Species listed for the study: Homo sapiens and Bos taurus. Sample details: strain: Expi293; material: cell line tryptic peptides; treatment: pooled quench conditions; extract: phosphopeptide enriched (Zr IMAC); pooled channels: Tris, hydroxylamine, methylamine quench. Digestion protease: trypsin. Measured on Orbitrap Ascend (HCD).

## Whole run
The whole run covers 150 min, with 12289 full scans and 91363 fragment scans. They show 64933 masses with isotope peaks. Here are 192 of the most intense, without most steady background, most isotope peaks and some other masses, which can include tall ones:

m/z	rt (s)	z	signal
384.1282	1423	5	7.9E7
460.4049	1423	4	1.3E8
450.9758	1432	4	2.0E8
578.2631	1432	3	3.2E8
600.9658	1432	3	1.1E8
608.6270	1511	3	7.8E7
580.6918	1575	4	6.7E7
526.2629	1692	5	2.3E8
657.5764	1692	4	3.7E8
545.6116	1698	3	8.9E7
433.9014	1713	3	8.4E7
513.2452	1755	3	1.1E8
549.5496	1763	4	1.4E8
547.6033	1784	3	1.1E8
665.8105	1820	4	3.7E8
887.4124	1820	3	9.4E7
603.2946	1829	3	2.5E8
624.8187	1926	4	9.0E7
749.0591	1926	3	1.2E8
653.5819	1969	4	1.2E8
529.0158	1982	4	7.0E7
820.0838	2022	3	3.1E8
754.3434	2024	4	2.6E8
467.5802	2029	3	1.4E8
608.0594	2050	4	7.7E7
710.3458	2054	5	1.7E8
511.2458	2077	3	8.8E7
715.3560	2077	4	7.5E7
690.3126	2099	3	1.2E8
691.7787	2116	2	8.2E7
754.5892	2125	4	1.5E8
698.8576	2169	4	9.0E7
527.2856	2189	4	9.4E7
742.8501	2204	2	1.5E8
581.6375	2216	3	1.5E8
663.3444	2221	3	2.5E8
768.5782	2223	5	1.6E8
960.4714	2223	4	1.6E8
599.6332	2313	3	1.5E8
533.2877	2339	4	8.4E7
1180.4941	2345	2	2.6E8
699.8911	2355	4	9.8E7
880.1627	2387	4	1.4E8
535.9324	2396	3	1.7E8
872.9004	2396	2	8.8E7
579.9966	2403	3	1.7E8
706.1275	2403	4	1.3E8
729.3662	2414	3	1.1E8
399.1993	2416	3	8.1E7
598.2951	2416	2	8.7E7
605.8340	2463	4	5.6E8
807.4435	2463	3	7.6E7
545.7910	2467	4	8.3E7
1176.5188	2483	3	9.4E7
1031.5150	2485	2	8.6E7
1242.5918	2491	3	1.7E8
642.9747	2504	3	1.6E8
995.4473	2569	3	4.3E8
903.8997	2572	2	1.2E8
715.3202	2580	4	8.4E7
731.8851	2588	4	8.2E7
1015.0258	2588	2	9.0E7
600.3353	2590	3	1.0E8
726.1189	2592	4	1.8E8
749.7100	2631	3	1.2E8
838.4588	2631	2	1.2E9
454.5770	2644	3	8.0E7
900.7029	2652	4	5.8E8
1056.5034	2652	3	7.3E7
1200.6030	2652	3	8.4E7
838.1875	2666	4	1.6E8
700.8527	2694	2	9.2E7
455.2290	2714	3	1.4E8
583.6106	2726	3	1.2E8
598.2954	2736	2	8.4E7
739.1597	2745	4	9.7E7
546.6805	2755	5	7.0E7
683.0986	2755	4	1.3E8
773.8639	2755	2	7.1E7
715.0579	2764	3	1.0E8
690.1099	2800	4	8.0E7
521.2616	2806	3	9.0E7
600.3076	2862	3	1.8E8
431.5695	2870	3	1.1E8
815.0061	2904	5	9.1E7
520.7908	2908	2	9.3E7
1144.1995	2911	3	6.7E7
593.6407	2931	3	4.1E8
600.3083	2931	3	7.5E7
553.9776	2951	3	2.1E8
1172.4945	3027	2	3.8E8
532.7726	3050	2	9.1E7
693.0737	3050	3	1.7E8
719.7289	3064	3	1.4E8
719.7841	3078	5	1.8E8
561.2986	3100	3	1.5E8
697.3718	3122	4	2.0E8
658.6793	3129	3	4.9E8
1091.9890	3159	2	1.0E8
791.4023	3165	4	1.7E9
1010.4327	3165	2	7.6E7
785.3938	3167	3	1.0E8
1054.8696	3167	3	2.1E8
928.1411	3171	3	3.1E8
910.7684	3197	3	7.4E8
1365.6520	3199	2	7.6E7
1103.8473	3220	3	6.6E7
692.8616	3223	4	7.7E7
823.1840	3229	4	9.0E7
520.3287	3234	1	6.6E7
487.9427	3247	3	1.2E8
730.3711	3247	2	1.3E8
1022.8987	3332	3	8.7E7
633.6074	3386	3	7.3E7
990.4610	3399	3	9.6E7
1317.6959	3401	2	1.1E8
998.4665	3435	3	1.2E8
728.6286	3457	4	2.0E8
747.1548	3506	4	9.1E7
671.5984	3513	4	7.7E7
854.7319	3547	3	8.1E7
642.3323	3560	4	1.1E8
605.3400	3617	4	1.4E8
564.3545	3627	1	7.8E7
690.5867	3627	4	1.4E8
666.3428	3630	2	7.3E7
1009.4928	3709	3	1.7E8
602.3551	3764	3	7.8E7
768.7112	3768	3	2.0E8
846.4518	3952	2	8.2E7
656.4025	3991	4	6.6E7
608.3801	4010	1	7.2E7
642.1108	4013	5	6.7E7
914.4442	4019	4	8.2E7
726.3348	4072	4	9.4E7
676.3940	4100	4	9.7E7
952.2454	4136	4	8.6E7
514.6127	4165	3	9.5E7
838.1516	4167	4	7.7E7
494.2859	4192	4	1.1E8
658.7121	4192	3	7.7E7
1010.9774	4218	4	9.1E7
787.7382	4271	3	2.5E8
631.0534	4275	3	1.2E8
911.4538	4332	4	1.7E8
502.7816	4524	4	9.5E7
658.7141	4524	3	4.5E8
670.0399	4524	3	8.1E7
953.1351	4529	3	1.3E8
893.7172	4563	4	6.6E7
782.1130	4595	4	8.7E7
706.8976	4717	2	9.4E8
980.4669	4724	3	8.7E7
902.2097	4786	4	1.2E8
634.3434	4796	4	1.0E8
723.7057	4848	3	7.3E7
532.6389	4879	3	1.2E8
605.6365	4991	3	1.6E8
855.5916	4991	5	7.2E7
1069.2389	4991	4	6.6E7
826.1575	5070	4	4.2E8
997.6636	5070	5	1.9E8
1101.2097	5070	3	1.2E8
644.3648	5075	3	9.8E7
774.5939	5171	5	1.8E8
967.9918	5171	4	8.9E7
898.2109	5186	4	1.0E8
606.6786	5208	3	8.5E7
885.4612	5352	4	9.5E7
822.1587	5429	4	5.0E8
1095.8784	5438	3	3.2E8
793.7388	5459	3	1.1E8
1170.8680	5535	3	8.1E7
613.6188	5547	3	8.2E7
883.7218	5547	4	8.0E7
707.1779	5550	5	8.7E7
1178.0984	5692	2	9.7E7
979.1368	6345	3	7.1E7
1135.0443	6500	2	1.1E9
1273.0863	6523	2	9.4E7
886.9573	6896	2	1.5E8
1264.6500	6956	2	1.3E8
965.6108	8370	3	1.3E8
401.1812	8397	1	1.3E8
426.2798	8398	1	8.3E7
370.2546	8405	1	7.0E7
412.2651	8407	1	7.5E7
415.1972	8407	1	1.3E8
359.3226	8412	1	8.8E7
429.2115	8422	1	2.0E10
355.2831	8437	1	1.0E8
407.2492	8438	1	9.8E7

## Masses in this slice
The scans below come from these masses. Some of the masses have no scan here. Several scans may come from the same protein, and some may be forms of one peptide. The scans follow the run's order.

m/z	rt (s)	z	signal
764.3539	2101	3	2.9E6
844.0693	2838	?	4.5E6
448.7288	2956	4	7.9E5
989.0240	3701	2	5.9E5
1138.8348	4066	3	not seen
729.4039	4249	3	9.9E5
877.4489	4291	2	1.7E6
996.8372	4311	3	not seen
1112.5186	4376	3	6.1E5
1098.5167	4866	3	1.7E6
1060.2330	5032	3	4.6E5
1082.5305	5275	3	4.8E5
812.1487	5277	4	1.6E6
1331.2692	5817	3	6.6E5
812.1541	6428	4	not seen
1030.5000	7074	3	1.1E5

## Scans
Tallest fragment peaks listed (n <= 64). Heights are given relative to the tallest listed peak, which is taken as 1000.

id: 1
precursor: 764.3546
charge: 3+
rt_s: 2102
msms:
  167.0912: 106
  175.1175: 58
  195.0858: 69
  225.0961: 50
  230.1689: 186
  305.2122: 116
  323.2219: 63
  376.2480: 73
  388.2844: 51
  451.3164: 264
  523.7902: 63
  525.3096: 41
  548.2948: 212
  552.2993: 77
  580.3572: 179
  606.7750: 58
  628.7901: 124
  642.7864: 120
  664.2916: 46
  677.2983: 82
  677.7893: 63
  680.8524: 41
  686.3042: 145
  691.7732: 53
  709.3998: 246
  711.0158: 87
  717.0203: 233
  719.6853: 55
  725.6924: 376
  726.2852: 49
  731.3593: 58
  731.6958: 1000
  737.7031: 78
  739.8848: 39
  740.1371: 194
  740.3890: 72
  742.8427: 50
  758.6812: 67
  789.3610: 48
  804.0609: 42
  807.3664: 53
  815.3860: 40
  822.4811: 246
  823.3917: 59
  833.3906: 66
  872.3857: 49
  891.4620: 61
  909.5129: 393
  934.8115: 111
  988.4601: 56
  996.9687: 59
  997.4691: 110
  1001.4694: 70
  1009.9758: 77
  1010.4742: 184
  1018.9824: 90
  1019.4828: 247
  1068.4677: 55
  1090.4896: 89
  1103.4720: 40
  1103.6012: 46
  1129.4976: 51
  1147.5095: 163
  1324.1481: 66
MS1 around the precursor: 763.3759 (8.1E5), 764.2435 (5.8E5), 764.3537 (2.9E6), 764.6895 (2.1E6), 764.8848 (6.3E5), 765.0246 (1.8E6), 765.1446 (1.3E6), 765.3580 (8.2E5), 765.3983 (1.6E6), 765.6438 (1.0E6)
Assignment: [TMTpro]-AGDTS[Phospho]DQEGHSLEEK[TMTpro] - medium; alternatively [TMTpro]-AGDT[Phospho]SDQEGHSLEEK[TMTpro] - very low
Too few site-determining ions to place the modification firmly.
Protein: ETS-related transcription factor Elf-4 (ELF4, Q99607)
Matched peaks (best match):
- internal-GH-CO, 167.0912
- internal-GH, 195.0858
- internal-HS, 225.0961
- whole tag, 305.2122
- b1, 376.2480
- y1, 451.3164
- y6²⁺, 523.7902
- b3, 548.2948
- y7²⁺, 552.2993
- y2, 580.3572
- b10-H3PO4²⁺, 642.7864
- y9²⁺, 680.8524
- b11-H3PO4²⁺, 686.3042
- b10²⁺, 691.7732
- y3, 709.3998
- b11-H2O²⁺, 726.2852
- parent-H3PO4³⁺, 731.6958
- b12-H3PO4²⁺, 742.8427
- parent-NH3³⁺, 758.6812
- b13-H3PO4²⁺, 807.3664
- y4, 822.4811
- y12-H3PO4²⁺, 823.3917
- b6-H3PO4, 833.3906
- y12²⁺, 872.3857
- y5, 909.5129
- b8-H3PO4, 1090.4896
- y7, 1103.6012
- b9-H3PO4, 1147.5095

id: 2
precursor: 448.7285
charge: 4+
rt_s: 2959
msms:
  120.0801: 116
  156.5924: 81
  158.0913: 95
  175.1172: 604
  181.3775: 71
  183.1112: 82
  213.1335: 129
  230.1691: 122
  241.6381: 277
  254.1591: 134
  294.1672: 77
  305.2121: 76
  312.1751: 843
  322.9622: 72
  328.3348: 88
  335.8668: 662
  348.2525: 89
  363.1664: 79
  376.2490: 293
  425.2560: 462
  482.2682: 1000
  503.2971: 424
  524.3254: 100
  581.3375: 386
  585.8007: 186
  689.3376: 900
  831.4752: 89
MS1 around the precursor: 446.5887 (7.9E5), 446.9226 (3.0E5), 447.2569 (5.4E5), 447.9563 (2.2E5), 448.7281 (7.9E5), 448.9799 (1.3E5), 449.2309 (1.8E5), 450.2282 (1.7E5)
Assignment: [TMTpro]-AES[Phospho]DPRLDVLHR - high
Protein: Centrosome-associated protein 350 (CEP350, Q5VT06)
Matched peaks:
- y2²⁺, 156.5924
- y1-NH3, 158.0913
- y1, 175.1172
- y3²⁺, 213.1335
- internal-PR, 254.1591
- y2-H2O, 294.1672
- whole tag, 305.2121
- y2, 312.1751
- y8³⁺, 335.8668
- a1, 348.2525
- b1, 376.2490
- y3, 425.2560
- internal-DPRL, 482.2682
- y8²⁺, 503.2971
- y4, 524.3254
- internal-PRLDV, 581.3375
- b8-H3PO4²⁺, 585.8007
- b4-H3PO4, 689.3376

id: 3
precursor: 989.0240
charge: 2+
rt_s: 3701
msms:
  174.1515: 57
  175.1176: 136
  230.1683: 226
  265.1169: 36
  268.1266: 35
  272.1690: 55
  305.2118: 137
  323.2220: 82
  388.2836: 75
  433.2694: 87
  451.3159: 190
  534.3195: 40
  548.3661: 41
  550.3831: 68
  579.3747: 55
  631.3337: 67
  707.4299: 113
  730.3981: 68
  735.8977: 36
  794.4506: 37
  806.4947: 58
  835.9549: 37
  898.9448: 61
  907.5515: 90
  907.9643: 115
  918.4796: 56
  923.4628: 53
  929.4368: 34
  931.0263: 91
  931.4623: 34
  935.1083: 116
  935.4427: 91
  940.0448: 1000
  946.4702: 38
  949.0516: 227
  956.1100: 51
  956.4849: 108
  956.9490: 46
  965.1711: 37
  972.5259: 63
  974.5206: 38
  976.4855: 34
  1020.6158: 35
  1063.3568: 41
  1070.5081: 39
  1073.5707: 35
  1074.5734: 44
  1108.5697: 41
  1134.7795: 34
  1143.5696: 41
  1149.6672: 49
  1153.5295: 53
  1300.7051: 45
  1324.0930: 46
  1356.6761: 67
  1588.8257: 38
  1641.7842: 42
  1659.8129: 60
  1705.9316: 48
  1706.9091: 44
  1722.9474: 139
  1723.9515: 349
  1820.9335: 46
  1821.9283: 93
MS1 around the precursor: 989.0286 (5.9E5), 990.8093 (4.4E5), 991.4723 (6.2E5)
Assignment: [TMTpro]-QES[Phospho]VELTVQQK[TMTpro] - high
Protein: FYVE, RhoGEF and PH domain-containing protein 1 (FGD1, P98174)
Matched peaks:
- whole tag, 305.2118
- b1, 433.2694
- y1, 451.3159
- a2, 534.3195
- y2, 579.3747
- b3-H3PO4, 631.3337
- y3, 707.4299
- b4-H3PO4, 730.3981
- y4, 806.4947
- y5, 907.5515
- parent-H3PO4²⁺, 940.0448
- b6-H3PO4, 972.5259
- y6, 1020.6158
- b6, 1070.5081
- b7-H3PO4, 1073.5707
- b7-H3PO4 isotope, 1074.5734
- y7, 1149.6672
- b7-H2O, 1153.5295
- b9-H3PO4, 1300.7051

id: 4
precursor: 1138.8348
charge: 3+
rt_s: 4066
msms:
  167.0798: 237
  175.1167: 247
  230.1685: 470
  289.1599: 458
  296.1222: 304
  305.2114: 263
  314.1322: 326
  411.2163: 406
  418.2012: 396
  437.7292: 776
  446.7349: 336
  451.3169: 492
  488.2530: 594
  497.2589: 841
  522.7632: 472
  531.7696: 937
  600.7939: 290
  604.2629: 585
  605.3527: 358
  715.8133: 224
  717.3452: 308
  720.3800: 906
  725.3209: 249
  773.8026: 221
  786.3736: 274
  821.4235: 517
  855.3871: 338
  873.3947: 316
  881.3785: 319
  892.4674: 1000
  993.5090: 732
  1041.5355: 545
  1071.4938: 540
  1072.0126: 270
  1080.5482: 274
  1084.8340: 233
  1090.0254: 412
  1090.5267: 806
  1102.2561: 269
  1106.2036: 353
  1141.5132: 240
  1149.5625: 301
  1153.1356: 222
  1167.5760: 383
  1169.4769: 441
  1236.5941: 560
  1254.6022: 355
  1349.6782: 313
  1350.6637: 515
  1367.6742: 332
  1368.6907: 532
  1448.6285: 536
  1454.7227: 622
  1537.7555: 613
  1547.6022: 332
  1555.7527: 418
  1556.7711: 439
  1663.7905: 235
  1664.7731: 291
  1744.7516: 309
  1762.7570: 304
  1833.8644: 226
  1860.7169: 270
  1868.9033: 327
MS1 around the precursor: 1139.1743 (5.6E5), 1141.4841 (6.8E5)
Assignment: [TMTpro]-NSVDTATSSSLSTPSEPLS[Phospho]PTSS[Phospho]LGEERN - fairly high; alternatively [TMTpro]-NSVDTATSSSLSTPSEPLS[Phospho]PTS[Phospho]SLGEERN - very low
Too few site-determining ions to place the modification firmly.
Protein: Glycogen [starch] synthase, muscle (GYS1, P13807)
Matched peaks (best match):
- y2, 289.1599
- internal-PSE-H2O, 296.1222
- whole tag, 305.2114
- internal-PSE, 314.1322
- y3, 418.2012
- y5, 604.2629
- b3, 605.3527
- y6, 717.3452
- b4, 720.3800
- y13²⁺, 773.8026
- y7-H3PO4, 786.3736
- b5, 821.4235
- y8-H3PO4, 873.3947
- y16-H3PO4²⁺, 881.3785
- b6, 892.4674
- b7, 993.5090
- y10-H3PO4, 1071.4938
- b8, 1080.5482
- b9-H2O, 1149.5625
- b9, 1167.5760
- y10, 1169.4769
- b10-H2O, 1236.5941
- b10, 1254.6022
- b11-H2O, 1349.6782
- b11-NH3, 1350.6637
- b11, 1367.6742
- y13-H3PO4, 1448.6285
- b12, 1454.7227
- b13-H2O, 1537.7555
- b13, 1555.7527
- b16, 1868.9033

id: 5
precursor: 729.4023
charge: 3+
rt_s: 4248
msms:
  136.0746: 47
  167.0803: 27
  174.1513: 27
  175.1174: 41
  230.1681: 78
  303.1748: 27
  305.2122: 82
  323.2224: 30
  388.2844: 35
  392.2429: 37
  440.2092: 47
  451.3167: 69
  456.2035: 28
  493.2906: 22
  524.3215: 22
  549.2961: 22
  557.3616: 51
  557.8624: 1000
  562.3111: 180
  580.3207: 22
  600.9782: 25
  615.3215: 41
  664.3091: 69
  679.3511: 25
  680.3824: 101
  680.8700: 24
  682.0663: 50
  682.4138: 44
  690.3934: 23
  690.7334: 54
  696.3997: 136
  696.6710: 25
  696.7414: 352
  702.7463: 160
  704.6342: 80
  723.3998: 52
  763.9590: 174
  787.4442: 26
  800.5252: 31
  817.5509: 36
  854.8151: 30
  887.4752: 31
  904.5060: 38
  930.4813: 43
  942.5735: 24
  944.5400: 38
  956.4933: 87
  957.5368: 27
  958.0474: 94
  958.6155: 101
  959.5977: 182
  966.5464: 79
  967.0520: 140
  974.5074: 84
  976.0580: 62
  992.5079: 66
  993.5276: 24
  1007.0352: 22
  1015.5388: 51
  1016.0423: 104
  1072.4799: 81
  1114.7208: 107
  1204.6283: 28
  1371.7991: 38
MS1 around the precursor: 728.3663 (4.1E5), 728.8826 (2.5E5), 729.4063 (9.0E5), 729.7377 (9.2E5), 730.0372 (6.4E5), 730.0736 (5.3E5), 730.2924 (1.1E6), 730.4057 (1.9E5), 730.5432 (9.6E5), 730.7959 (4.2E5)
Assignment: [TMTpro]-STS[Phospho]PVTDPSIPIRK[TMTpro] - fairly high
Protein: ETS-related transcription factor Elf-4 (ELF4, Q99607)
Matched peaks:
- whole tag, 305.2122
- b1, 392.2429
- y1, 451.3167
- b2, 493.2906
- y7²⁺, 557.8624
- b3-H3PO4, 562.3111
- parent-H3PO4³⁺, 696.7414
- parent-H2O³⁺, 723.3998
- y11²⁺, 763.9590
- y4-NH3, 800.5252
- y4, 817.5509
- b7-H3PO4, 974.5074
- b7, 1072.4799
- y7, 1114.7208

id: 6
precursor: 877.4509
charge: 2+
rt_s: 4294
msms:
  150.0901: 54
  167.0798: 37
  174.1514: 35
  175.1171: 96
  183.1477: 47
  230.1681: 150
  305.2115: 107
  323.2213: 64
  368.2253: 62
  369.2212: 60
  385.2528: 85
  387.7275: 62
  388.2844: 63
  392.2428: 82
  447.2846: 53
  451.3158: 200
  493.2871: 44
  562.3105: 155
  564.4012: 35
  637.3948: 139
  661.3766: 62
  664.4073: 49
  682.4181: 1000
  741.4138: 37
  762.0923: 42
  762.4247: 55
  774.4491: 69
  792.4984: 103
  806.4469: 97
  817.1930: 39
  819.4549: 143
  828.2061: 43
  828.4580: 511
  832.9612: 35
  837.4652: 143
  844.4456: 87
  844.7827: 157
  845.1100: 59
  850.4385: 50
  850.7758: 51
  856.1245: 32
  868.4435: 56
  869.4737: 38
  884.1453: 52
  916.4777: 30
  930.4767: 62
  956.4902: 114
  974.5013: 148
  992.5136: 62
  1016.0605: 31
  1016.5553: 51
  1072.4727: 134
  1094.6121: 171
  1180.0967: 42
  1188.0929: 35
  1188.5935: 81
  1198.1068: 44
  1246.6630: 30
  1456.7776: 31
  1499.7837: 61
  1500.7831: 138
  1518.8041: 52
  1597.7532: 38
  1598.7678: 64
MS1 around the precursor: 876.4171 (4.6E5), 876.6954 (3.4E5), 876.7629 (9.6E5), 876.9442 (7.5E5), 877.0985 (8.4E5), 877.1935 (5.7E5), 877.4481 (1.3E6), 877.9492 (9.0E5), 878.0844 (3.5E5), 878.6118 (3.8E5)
Against scan 5, the neutral mass is about 432.30 Da lighter. The peaks in common include that scan's b1, b2 and b7. Shifted by that mass: scan 5's y4 to 385.2528 (y3 here), y7 to 682.4181 (y6 here).
Assignment: [TMTpro]-STS[Phospho]PVTDPSIPIR - high
Protein: ETS-related transcription factor Elf-4 (ELF4, Q99607)
Matched peaks:
- y1, 175.1171
- whole tag, 305.2115
- y3-NH3, 368.2253
- y3, 385.2528
- b1, 392.2428
- b2, 493.2871
- b3-H3PO4, 562.3105
- y6-H2O, 664.4073
- y6, 682.4181
- parent-H3PO4²⁺, 828.4580
- parent-H2O²⁺, 868.4435
- b7-H3PO4, 974.5013
- b7, 1072.4727
- y10, 1094.6121

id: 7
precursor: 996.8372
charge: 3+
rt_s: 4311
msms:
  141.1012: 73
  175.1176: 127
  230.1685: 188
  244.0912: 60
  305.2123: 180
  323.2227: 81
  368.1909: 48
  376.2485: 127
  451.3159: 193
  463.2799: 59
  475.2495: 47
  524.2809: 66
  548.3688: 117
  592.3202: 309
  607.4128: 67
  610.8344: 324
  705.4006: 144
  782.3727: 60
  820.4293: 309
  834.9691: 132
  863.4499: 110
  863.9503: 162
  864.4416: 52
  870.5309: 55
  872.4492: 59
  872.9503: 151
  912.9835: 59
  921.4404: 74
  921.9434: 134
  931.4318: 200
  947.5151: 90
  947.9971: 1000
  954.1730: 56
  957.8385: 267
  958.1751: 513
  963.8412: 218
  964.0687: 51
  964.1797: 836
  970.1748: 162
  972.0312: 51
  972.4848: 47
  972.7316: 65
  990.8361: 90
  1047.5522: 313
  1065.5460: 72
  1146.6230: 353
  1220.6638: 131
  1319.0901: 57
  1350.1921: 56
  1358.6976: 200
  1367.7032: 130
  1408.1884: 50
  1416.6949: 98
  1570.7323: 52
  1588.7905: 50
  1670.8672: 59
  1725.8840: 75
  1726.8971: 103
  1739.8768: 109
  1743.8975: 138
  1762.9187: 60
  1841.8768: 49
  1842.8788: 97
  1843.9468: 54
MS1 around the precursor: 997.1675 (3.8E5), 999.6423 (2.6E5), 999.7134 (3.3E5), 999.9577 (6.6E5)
Assignment: [TMTpro]-ASEIDQVVPAAQS[Phospho]SPINC[Carbamidomethyl]EK[TMTpro]R picked at isotope +1 - fairly high
Protein: Ubiquitin carboxyl-terminal hydrolase 1 (USP1, O94782)
Matched peaks:
- y1, 175.1176
- whole tag, 305.2123
- internal-PAAQ, 368.1909
- b1, 376.2485
- b2, 463.2799
- b3, 592.3202
- y2, 607.4128
- y7²⁺, 610.8344
- b4, 705.4006
- b5, 820.4293
- y13-H3PO4²⁺, 872.4492
- y13-H3PO4²⁺ isotope, 872.9503
- y13²⁺, 921.4404
- y13²⁺ isotope, 921.9434
- parent-H3PO4³⁺, 963.8412
- parent-H3PO4³⁺ isotope, 964.1797
- b7, 1047.5522
- b8, 1146.6230
- y7, 1220.6638
- y13-H3PO4, 1743.8975
- y13, 1841.8768
- y13 isotope, 1842.8788

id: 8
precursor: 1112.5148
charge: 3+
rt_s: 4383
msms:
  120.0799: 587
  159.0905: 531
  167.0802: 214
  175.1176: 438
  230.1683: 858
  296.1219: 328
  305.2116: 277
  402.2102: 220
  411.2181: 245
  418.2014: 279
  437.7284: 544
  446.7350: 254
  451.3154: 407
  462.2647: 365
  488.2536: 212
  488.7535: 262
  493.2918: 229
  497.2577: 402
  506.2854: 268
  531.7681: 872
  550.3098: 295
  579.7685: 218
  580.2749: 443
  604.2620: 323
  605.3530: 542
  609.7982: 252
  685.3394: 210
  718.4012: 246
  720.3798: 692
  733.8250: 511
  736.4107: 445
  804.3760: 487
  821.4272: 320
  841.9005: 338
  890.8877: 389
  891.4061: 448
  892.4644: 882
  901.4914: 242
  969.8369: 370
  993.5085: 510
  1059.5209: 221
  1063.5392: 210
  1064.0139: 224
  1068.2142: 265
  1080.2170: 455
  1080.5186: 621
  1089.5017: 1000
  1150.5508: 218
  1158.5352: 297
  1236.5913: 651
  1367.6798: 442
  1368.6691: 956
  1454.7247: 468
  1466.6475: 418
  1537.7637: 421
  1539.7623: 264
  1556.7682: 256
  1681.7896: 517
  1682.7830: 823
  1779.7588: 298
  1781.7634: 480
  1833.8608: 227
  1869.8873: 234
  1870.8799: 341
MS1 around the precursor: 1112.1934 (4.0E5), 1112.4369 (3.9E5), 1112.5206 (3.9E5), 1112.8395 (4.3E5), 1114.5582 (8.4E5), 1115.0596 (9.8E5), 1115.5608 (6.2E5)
Assignment: [TMTpro]-NSVDTATSSSLSTPSEPLS[Phospho]PTSSLGEERN picked at isotope +1 - high
Protein: Glycogen [starch] synthase, muscle (GYS1, P13807)
Matched peaks:
- whole tag, 305.2116
- y3, 418.2014
- b2, 506.2854
- y11-H3PO4²⁺, 579.7685
- y11-H3PO4²⁺ isotope, 580.2749
- y5, 604.2620
- b3, 605.3530
- b4, 720.3798
- y13²⁺, 733.8250
- y7, 804.3760
- b5, 821.4272
- y8, 891.4061
- b6, 892.4644
- b7, 993.5085
- y10, 1089.5017
- b9-NH3, 1150.5508
- y11-H3PO4, 1158.5352
- b10-H2O, 1236.5913
- b11, 1367.6798
- y13-H3PO4, 1368.6691
- b12, 1454.7247
- y13, 1466.6475
- b13-H2O, 1537.7637
- y16-H3PO4, 1681.7896
- y16-H3PO4 isotope, 1682.7830
- y16, 1779.7588
- y18-H3PO4, 1869.8873
- y18-H3PO4 isotope, 1870.8799

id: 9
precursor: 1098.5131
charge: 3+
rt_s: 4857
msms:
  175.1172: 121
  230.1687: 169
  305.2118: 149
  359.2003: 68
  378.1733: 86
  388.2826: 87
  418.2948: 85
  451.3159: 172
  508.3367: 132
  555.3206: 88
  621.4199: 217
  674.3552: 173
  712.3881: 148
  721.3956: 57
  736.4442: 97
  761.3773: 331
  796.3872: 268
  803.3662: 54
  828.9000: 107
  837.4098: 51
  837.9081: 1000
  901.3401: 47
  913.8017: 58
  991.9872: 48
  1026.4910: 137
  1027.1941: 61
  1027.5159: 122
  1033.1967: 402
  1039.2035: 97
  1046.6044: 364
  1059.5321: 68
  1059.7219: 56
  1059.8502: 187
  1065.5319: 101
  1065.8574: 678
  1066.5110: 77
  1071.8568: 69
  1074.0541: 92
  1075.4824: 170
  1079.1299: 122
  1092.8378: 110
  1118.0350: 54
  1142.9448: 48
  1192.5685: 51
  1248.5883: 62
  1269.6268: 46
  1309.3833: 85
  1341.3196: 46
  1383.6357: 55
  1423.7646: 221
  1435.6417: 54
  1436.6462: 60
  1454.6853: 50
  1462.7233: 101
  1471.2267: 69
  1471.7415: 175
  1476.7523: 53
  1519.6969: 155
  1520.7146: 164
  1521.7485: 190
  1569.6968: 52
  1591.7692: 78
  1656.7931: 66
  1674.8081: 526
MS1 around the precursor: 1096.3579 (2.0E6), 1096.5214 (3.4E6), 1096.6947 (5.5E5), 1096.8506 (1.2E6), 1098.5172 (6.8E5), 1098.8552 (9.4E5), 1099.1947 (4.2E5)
Assignment: [TMTpro]-LLNSTNREDEDT[Phospho]PPNS[Phospho]PNVDLGK[TMTpro] - high
Protein: FYVE, RhoGEF and PH domain-containing protein 1 (FGD1, P98174)
Matched peaks:
- whole tag, 305.2118
- b1, 418.2948
- y1, 451.3159
- y2, 508.3367
- y3, 621.4199
- b9²⁺, 674.3552
- y11-H3PO4²⁺, 712.3881
- y4, 736.4442
- y11²⁺, 761.3773
- b11²⁺, 796.3872
- b12-H3PO4²⁺, 837.9081
- b15-H3PO4²⁺, 991.9872
- y7, 1046.6044
- parent-H3PO4³⁺, 1065.8574
- b16-H3PO4²⁺, 1075.4824
- parent-NH3³⁺, 1092.8378
- y11-H3PO4, 1423.7646
- b10, 1476.7523
- y11, 1521.7485
- b11, 1591.7692
- b12-H3PO4, 1674.8081

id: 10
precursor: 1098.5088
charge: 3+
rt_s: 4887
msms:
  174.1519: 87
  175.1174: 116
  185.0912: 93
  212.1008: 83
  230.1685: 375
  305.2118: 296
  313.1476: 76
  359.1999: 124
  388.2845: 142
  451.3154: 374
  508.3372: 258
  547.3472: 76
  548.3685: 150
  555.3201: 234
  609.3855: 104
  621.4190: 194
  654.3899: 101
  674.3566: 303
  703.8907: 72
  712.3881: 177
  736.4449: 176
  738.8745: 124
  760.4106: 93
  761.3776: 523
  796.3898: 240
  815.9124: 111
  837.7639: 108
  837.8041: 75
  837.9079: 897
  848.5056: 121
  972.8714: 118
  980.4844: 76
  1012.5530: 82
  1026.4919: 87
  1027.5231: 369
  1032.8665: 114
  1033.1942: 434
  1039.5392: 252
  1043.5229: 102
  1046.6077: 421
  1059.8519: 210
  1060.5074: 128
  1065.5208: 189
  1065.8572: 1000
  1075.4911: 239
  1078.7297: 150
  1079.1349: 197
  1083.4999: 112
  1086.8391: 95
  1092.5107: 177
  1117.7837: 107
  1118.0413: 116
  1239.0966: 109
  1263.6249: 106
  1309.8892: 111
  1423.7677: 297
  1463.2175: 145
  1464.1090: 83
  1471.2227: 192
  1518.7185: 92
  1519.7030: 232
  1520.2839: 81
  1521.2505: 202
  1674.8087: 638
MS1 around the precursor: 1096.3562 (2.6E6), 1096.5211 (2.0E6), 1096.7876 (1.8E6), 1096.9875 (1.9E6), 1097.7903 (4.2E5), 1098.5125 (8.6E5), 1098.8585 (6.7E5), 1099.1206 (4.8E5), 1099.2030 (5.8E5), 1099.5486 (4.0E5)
The same precursor as scan 9. The peaks in common include scan 9's b9²⁺, b11²⁺, y1, y2, y3, y4, y7 and y11²⁺.
Assignment: [TMTpro]-LLNSTNREDEDT[Phospho]PPNS[Phospho]PNVDLGK[TMTpro] - fairly high
Protein: FYVE, RhoGEF and PH domain-containing protein 1 (FGD1, P98174)
Matched peaks:
- internal-PN, 212.1008
- whole tag, 305.2118
- y1, 451.3154
- y2, 508.3372
- y3, 621.4190
- b9²⁺, 674.3566
- y11-H3PO4²⁺, 712.3881
- y4, 736.4449
- b10²⁺, 738.8745
- y11²⁺, 761.3776
- b11²⁺, 796.3898
- b12-H3PO4²⁺, 837.9079
- y7, 1046.6077
- parent-H3PO4³⁺, 1065.8572
- parent-H2O³⁺, 1092.5107
- y11-H3PO4, 1423.7677
- b12-H3PO4, 1674.8087

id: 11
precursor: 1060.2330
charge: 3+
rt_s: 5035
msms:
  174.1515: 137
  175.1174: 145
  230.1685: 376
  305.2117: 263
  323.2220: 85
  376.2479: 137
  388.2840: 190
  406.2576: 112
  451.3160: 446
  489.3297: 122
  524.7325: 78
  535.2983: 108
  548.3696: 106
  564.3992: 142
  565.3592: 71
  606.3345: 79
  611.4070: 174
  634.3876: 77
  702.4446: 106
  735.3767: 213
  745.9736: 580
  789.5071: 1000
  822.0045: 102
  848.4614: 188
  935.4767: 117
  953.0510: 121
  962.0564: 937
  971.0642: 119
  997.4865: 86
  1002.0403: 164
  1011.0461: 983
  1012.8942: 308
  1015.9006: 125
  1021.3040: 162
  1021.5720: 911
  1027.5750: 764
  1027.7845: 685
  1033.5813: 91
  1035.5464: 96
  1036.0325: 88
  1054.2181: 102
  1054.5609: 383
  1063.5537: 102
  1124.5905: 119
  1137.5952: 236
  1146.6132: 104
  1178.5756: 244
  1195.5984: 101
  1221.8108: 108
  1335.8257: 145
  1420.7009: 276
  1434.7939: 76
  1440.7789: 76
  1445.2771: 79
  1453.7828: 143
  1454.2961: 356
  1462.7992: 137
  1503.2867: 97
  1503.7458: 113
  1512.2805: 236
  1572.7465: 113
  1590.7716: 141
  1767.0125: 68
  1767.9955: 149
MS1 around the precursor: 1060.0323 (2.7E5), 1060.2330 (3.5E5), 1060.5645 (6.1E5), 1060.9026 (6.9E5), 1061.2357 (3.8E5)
Assignment: [TMTpro]-TEAELSQDLETS[Phospho]PTAK[TMTpro]PQIK[TMTpro] - fairly high; alternatively [TMTpro]-TEAELSQDLET[Phospho]SPTAK[TMTpro]PQIK[TMTpro] - very low
Too few site-determining ions to place the modification firmly.
Protein: Centrosome-associated protein 350 (CEP350, Q5VT06)
Matched peaks (best match):
- whole tag, 305.2117
- b1, 406.2576
- y1, 451.3160
- b2, 535.2983
- y2, 564.3992
- b3, 606.3345
- y5²⁺, 611.4070
- internal-PTAK[TMTpro], 702.4446
- b4, 735.3767
- y8²⁺, 745.9736
- y4, 789.5071
- b5, 848.4614
- parent-H3PO4³⁺, 1027.5750
- parent-H2O³⁺, 1054.2181
- parent-NH3³⁺, 1054.5609
- b7, 1063.5537
- b16-H3PO4²⁺, 1146.6132
- b8, 1178.5756
- b16²⁺, 1195.5984
- y5, 1221.8108
- b10, 1420.7009
- b11-H2O, 1503.7458
- b12-H3PO4, 1590.7716

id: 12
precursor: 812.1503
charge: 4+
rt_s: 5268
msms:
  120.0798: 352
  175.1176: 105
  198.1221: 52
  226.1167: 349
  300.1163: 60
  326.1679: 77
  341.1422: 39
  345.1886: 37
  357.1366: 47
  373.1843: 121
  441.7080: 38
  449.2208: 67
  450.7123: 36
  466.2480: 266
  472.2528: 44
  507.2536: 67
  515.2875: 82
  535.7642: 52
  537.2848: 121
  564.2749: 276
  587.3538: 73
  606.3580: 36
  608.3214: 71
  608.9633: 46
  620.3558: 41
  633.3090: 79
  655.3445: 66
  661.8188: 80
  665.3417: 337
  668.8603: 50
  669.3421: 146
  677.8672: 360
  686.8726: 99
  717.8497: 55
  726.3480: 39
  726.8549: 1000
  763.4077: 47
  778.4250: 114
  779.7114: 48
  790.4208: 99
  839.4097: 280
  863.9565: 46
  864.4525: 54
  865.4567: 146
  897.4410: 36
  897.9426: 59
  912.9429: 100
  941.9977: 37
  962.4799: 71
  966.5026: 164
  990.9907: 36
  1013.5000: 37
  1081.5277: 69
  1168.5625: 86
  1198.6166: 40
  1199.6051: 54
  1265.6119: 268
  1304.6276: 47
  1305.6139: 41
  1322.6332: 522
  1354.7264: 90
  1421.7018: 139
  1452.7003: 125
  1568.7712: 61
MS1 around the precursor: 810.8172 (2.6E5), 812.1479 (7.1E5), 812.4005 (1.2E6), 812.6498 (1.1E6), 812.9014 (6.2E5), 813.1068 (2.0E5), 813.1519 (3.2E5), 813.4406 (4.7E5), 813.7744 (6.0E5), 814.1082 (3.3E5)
Assignment: [TMTpro]-RGSGS[Phospho]ALGGPLDPQFVGPSDTSLGAAPGHR - low; alternatively [TMTpro]-RGS[Phospho]GSALGGPLDPQFVGPSDTSLGAAPGHR - low
Too few site-determining ions to place the modification firmly.
Protein: FYVE, RhoGEF and PH domain-containing protein 1 (FGD1, P98174)
Matched peaks (best match):
- imm F, 120.0798
- y1, 175.1176
- internal-PQ-CO, 198.1221
- internal-PQ, 226.1167
- internal-PSD, 300.1163
- internal-PLD, 326.1679
- internal-DPQ, 341.1422
- internal-GPSD, 357.1366
- internal-PQF, 373.1843
- b6-H2O²⁺, 441.7080
- y4-NH3, 449.2208
- b6²⁺, 450.7123
- y4, 466.2480
- internal-PQFV, 472.2528
- b7²⁺, 507.2536
- b9-H3PO4²⁺, 515.2875
- b8²⁺, 535.7642
- y5, 537.2848
- b9²⁺, 564.2749
- b3-H2O, 587.3538
- y6, 608.3214
- b11-H3PO4²⁺, 620.3558
- y13²⁺, 633.3090
- y14²⁺, 661.8188
- y7, 665.3417
- b11²⁺, 669.3421
- b12-H3PO4²⁺, 677.8672
- b12-H2O²⁺, 717.8497
- b12²⁺, 726.8549
- y8, 778.4250
- b14-H3PO4²⁺, 790.4208
- b14²⁺, 839.4097
- b15-H3PO4²⁺, 863.9565
- b15-H3PO4²⁺ isotope, 864.4525
- y9, 865.4567
- y18²⁺, 897.4410
- y18²⁺ isotope, 897.9426
- b15²⁺, 912.9429
- b17-H3PO4²⁺, 941.9977
- b16²⁺, 962.4799
- y10, 966.5026
- b17²⁺, 990.9907
- b7, 1013.5000
- y11, 1081.5277
- y12, 1168.5625
- y13, 1265.6119
- y14-H2O, 1304.6276
- y14-NH3, 1305.6139
- y14, 1322.6332
- b12-H3PO4, 1354.7264
- y15, 1421.7018
- b12, 1452.7003
- y16, 1568.7712

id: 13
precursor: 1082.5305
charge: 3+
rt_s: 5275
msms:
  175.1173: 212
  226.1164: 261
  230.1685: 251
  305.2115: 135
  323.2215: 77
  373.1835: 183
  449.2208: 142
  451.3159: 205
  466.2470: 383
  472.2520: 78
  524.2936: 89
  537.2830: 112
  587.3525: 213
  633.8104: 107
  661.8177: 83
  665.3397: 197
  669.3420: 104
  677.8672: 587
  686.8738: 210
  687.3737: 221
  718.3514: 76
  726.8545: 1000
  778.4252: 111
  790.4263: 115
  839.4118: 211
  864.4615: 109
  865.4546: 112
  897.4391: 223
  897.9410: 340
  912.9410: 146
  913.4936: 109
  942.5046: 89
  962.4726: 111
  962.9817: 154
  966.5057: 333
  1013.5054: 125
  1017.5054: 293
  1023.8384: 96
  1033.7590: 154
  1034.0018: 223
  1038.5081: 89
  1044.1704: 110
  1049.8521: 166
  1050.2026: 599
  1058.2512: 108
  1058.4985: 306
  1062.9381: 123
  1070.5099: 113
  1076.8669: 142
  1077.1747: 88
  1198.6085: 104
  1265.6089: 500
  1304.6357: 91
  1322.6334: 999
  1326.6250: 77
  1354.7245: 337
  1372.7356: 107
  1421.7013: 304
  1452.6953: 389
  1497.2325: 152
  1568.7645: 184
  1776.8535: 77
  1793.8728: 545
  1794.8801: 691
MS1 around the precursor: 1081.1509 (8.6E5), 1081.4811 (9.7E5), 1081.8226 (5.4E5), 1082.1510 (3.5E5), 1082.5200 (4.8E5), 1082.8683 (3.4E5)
Assignment: [TMTpro]-RGS[Phospho]GSALGGPLDPQFVGPSDTSLGAAPGHR - low; alternatively [TMTpro]-RGSGS[Phospho]ALGGPLDPQFVGPSDTSLGAAPGHR - low
Too few site-determining ions to place the modification firmly.
Protein: FYVE, RhoGEF and PH domain-containing protein 1 (FGD1, P98174)
Matched peaks (best match):
- y1, 175.1173
- internal-PQ, 226.1164
- whole tag, 305.2115
- internal-PQF, 373.1835
- y4-NH3, 449.2208
- y4, 466.2470
- internal-PQFV, 472.2520
- y5, 537.2830
- b3-H3PO4, 587.3525
- y14²⁺, 661.8177
- y7, 665.3397
- b11²⁺, 669.3420
- b12-H3PO4²⁺, 677.8672
- b12²⁺, 726.8545
- y8, 778.4252
- b14-H3PO4²⁺, 790.4263
- b14²⁺, 839.4118
- y9, 865.4546
- y18²⁺, 897.4391
- y18²⁺ isotope, 897.9410
- b15²⁺, 912.9410
- b16-H3PO4²⁺, 913.4936
- b16²⁺, 962.4726
- b16²⁺ isotope, 962.9817
- y10, 966.5057
- b7, 1013.5054
- b8, 1070.5099
- y13, 1265.6089
- y14, 1322.6334
- b12-H3PO4, 1354.7245
- y15, 1421.7013
- b12, 1452.6953
- y16, 1568.7645
- y18-NH3, 1776.8535
- y18, 1793.8728
- y18 isotope, 1794.8801

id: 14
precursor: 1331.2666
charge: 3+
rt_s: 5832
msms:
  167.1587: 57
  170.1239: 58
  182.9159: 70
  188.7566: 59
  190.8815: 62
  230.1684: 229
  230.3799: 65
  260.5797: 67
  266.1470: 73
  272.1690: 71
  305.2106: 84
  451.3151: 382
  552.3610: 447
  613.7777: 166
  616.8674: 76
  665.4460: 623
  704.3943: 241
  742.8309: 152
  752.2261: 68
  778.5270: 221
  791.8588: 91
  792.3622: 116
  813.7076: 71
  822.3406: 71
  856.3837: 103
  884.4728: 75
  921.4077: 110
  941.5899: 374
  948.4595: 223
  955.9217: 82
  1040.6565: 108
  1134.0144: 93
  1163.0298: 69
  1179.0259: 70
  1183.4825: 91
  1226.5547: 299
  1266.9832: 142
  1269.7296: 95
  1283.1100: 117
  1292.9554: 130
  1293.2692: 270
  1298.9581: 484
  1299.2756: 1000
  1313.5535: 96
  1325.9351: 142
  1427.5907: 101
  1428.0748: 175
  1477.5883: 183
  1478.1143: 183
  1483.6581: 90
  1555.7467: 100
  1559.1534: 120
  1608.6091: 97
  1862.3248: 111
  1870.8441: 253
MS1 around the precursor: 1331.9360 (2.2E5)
Assignment: [TMTpro]-RQDEDYDEQVEES[Phospho]LQDEDDNDVYILTK[TMTpro] - high
Protein: Importin-5 (IPO5, O00410)
Matched peaks:
- whole tag, 305.2106
- y1, 451.3151
- y2, 552.3610
- b7²⁺, 613.7777
- y3, 665.4460
- b3, 704.3943
- y4, 778.5270
- b10²⁺, 791.8588
- b10²⁺ isotope, 792.3622
- b11²⁺, 856.3837
- y5, 941.5899
- b5, 948.4595
- y6, 1040.6565
- b7, 1226.5547
- y8, 1269.7296
- b9, 1483.6581

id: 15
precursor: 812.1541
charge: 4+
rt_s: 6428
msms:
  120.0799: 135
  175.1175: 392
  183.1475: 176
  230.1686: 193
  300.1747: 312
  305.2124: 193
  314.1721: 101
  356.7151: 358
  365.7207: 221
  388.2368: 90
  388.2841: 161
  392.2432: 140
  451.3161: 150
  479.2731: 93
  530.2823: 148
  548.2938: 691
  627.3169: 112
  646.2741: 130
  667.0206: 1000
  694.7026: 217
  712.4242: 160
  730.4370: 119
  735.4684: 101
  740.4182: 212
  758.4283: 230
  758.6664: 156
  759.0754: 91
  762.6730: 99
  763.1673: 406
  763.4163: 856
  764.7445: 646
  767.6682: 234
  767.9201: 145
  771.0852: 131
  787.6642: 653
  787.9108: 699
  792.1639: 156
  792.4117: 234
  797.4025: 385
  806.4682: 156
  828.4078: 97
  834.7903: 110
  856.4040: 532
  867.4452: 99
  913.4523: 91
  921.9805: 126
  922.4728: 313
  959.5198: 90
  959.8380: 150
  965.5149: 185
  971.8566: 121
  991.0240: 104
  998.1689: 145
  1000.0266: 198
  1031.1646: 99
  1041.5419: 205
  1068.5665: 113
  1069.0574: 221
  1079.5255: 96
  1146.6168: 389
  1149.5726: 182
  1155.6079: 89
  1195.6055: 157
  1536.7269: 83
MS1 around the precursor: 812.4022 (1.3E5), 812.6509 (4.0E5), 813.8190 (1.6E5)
Assignment: [TMTpro]-SSS[Phospho]PIPLT[Phospho]PSK[TMTpro]EGSAVFAGFEGRR - medium; alternatively [TMTpro]-SSS[Phospho]PIPLTPS[Phospho]K[TMTpro]EGSAVFAGFEGRR - very low
Too few site-determining ions to place the modification firmly.
Protein: MSL complex subunit 3 (MSL3, Q8N5Y2)
Matched peaks (best match):
- imm F, 120.0799
- y1, 175.1175
- whole tag, 305.2124
- y3, 388.2368
- b1, 392.2432
- b2, 479.2731
- b3-H3PO4, 548.2938
- y12²⁺, 627.3169
- b3, 646.2741
- y16³⁺, 667.0206
- b5-H3PO4, 758.4283
- parent-H3PO4⁴⁺, 787.6642
- parent-H3PO4⁴⁺ isotope, 787.9108
- y7, 792.4117
- y19³⁺, 797.4025
- a5, 828.4078
- b5, 856.4040
- y21³⁺, 867.4452
- y16-H2O²⁺, 991.0240
- y16²⁺, 1000.0266
- y17-H3PO4²⁺, 1041.5419
- y19-H3PO4²⁺, 1146.6168
- b8-H3PO4, 1149.5726
- y19²⁺, 1195.6055

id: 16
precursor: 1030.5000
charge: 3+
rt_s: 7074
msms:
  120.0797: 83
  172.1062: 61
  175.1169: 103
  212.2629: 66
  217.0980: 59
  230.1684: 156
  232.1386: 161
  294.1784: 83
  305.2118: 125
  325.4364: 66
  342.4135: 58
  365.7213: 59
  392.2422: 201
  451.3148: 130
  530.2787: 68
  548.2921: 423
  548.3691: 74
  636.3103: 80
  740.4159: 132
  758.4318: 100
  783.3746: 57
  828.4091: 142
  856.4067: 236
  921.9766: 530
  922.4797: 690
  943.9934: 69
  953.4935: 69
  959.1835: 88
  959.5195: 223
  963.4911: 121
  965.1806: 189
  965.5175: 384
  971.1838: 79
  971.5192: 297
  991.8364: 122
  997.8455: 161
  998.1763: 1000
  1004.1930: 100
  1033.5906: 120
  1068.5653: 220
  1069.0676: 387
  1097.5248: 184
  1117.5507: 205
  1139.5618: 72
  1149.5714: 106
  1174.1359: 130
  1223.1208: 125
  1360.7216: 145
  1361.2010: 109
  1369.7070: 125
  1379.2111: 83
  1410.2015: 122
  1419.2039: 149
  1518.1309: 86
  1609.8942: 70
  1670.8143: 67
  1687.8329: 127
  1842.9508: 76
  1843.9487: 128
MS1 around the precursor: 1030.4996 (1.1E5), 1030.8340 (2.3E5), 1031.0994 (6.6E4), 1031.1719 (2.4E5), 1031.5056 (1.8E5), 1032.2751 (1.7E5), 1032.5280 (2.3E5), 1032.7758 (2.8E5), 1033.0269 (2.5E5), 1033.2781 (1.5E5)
Assignment: [TMTpro]-SSS[Phospho]PIPLT[Phospho]PSK[TMTpro]EGSAVFAGFEGR - fairly high; alternatively [TMTpro]-SS[Phospho]SPIPLT[Phospho]PSK[TMTpro]EGSAVFAGFEGR - very low
Too few site-determining ions to place the modification firmly.
Protein: MSL complex subunit 3 (MSL3, Q8N5Y2)
Matched peaks (best match):
- imm F, 120.0797
- y1, 175.1169
- y2, 232.1386
- whole tag, 305.2118
- b1, 392.2422
- b3-H3PO4, 548.2921
- y6, 636.3103
- b5-H3PO4, 758.4318
- y7, 783.3746
- a5, 828.4091
- b5, 856.4067
- y15²⁺, 921.9766
- y15²⁺ isotope, 922.4797
- y16-H3PO4²⁺, 963.4911
- parent-H3PO4³⁺, 997.8455
- y18-H3PO4²⁺, 1068.5653
- y18-H3PO4²⁺ isotope, 1069.0676
- y11, 1097.5248
- y18²⁺, 1117.5507
- b8-H3PO4, 1149.5714
- y15, 1842.9508
- y15 isotope, 1843.9487

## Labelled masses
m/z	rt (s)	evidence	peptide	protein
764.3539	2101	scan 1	[TMTpro]-AGDTS[Phospho]DQEGHSLEEK[TMTpro] (site uncertain)	ELF4
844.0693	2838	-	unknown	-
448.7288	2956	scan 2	[TMTpro]-AES[Phospho]DPRLDVLHR	CEP350
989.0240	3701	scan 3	[TMTpro]-QES[Phospho]VELTVQQK[TMTpro]	FGD1
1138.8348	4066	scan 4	[TMTpro]-NSVDTATSSSLSTPSEPLS[Phospho]PTSS[Phospho]LGEERN (site uncertain)	GYS1
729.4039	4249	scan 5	[TMTpro]-STS[Phospho]PVTDPSIPIRK[TMTpro]	ELF4
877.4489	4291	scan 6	[TMTpro]-STS[Phospho]PVTDPSIPIR	ELF4
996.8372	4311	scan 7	[TMTpro]-ASEIDQVVPAAQS[Phospho]SPINC[Carbamidomethyl]EK[TMTpro]R picked at isotope +1	USP1
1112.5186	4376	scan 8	[TMTpro]-NSVDTATSSSLSTPSEPLS[Phospho]PTSSLGEERN picked at isotope +1	GYS1
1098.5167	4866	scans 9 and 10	[TMTpro]-LLNSTNREDEDT[Phospho]PPNS[Phospho]PNVDLGK[TMTpro]	FGD1
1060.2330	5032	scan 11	[TMTpro]-TEAELSQDLETS[Phospho]PTAK[TMTpro]PQIK[TMTpro] (site uncertain)	CEP350
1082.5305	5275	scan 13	[TMTpro]-RGS[Phospho]GSALGGPLDPQFVGPSDTSLGAAPGHR (site uncertain)	FGD1
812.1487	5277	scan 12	[TMTpro]-RGSGS[Phospho]ALGGPLDPQFVGPSDTSLGAAPGHR (site uncertain)	FGD1
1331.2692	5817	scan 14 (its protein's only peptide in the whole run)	[TMTpro]-RQDEDYDEQVEES[Phospho]LQDEDDNDVYILTK[TMTpro]	IPO5 (rests on one peptide)
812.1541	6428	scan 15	[TMTpro]-SSS[Phospho]PIPLT[Phospho]PSK[TMTpro]EGSAVFAGFEGRR (site uncertain)	MSL3
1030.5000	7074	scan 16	[TMTpro]-SSS[Phospho]PIPLT[Phospho]PSK[TMTpro]EGSAVFAGFEGR (site uncertain)	MSL3

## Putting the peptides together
- Scans 1, 5 and 6: 3 peptides of ETS-related transcription factor Elf-4 (ELF4, Q99607). These scans cover residues 147-161 and 186-199 of its 663 residues.
- Scans 2 and 11: 2 peptides of Centrosome-associated protein 350 (CEP350, Q5VT06). These scans cover residues 471-482 and 2104-2123 of its 3117 residues.
- Scans 3, 9, 10, 12 and 13: 3 peptides of FYVE, RhoGEF and PH domain-containing protein 1 (FGD1, P98174). These scans cover residues 46-75, 363-373 and 700-722 of its 961 residues.
- Scans 15 and 16: 2 peptides of MSL complex subunit 3 (MSL3, Q8N5Y2). These scans cover residues 398-421 of its 521 residues.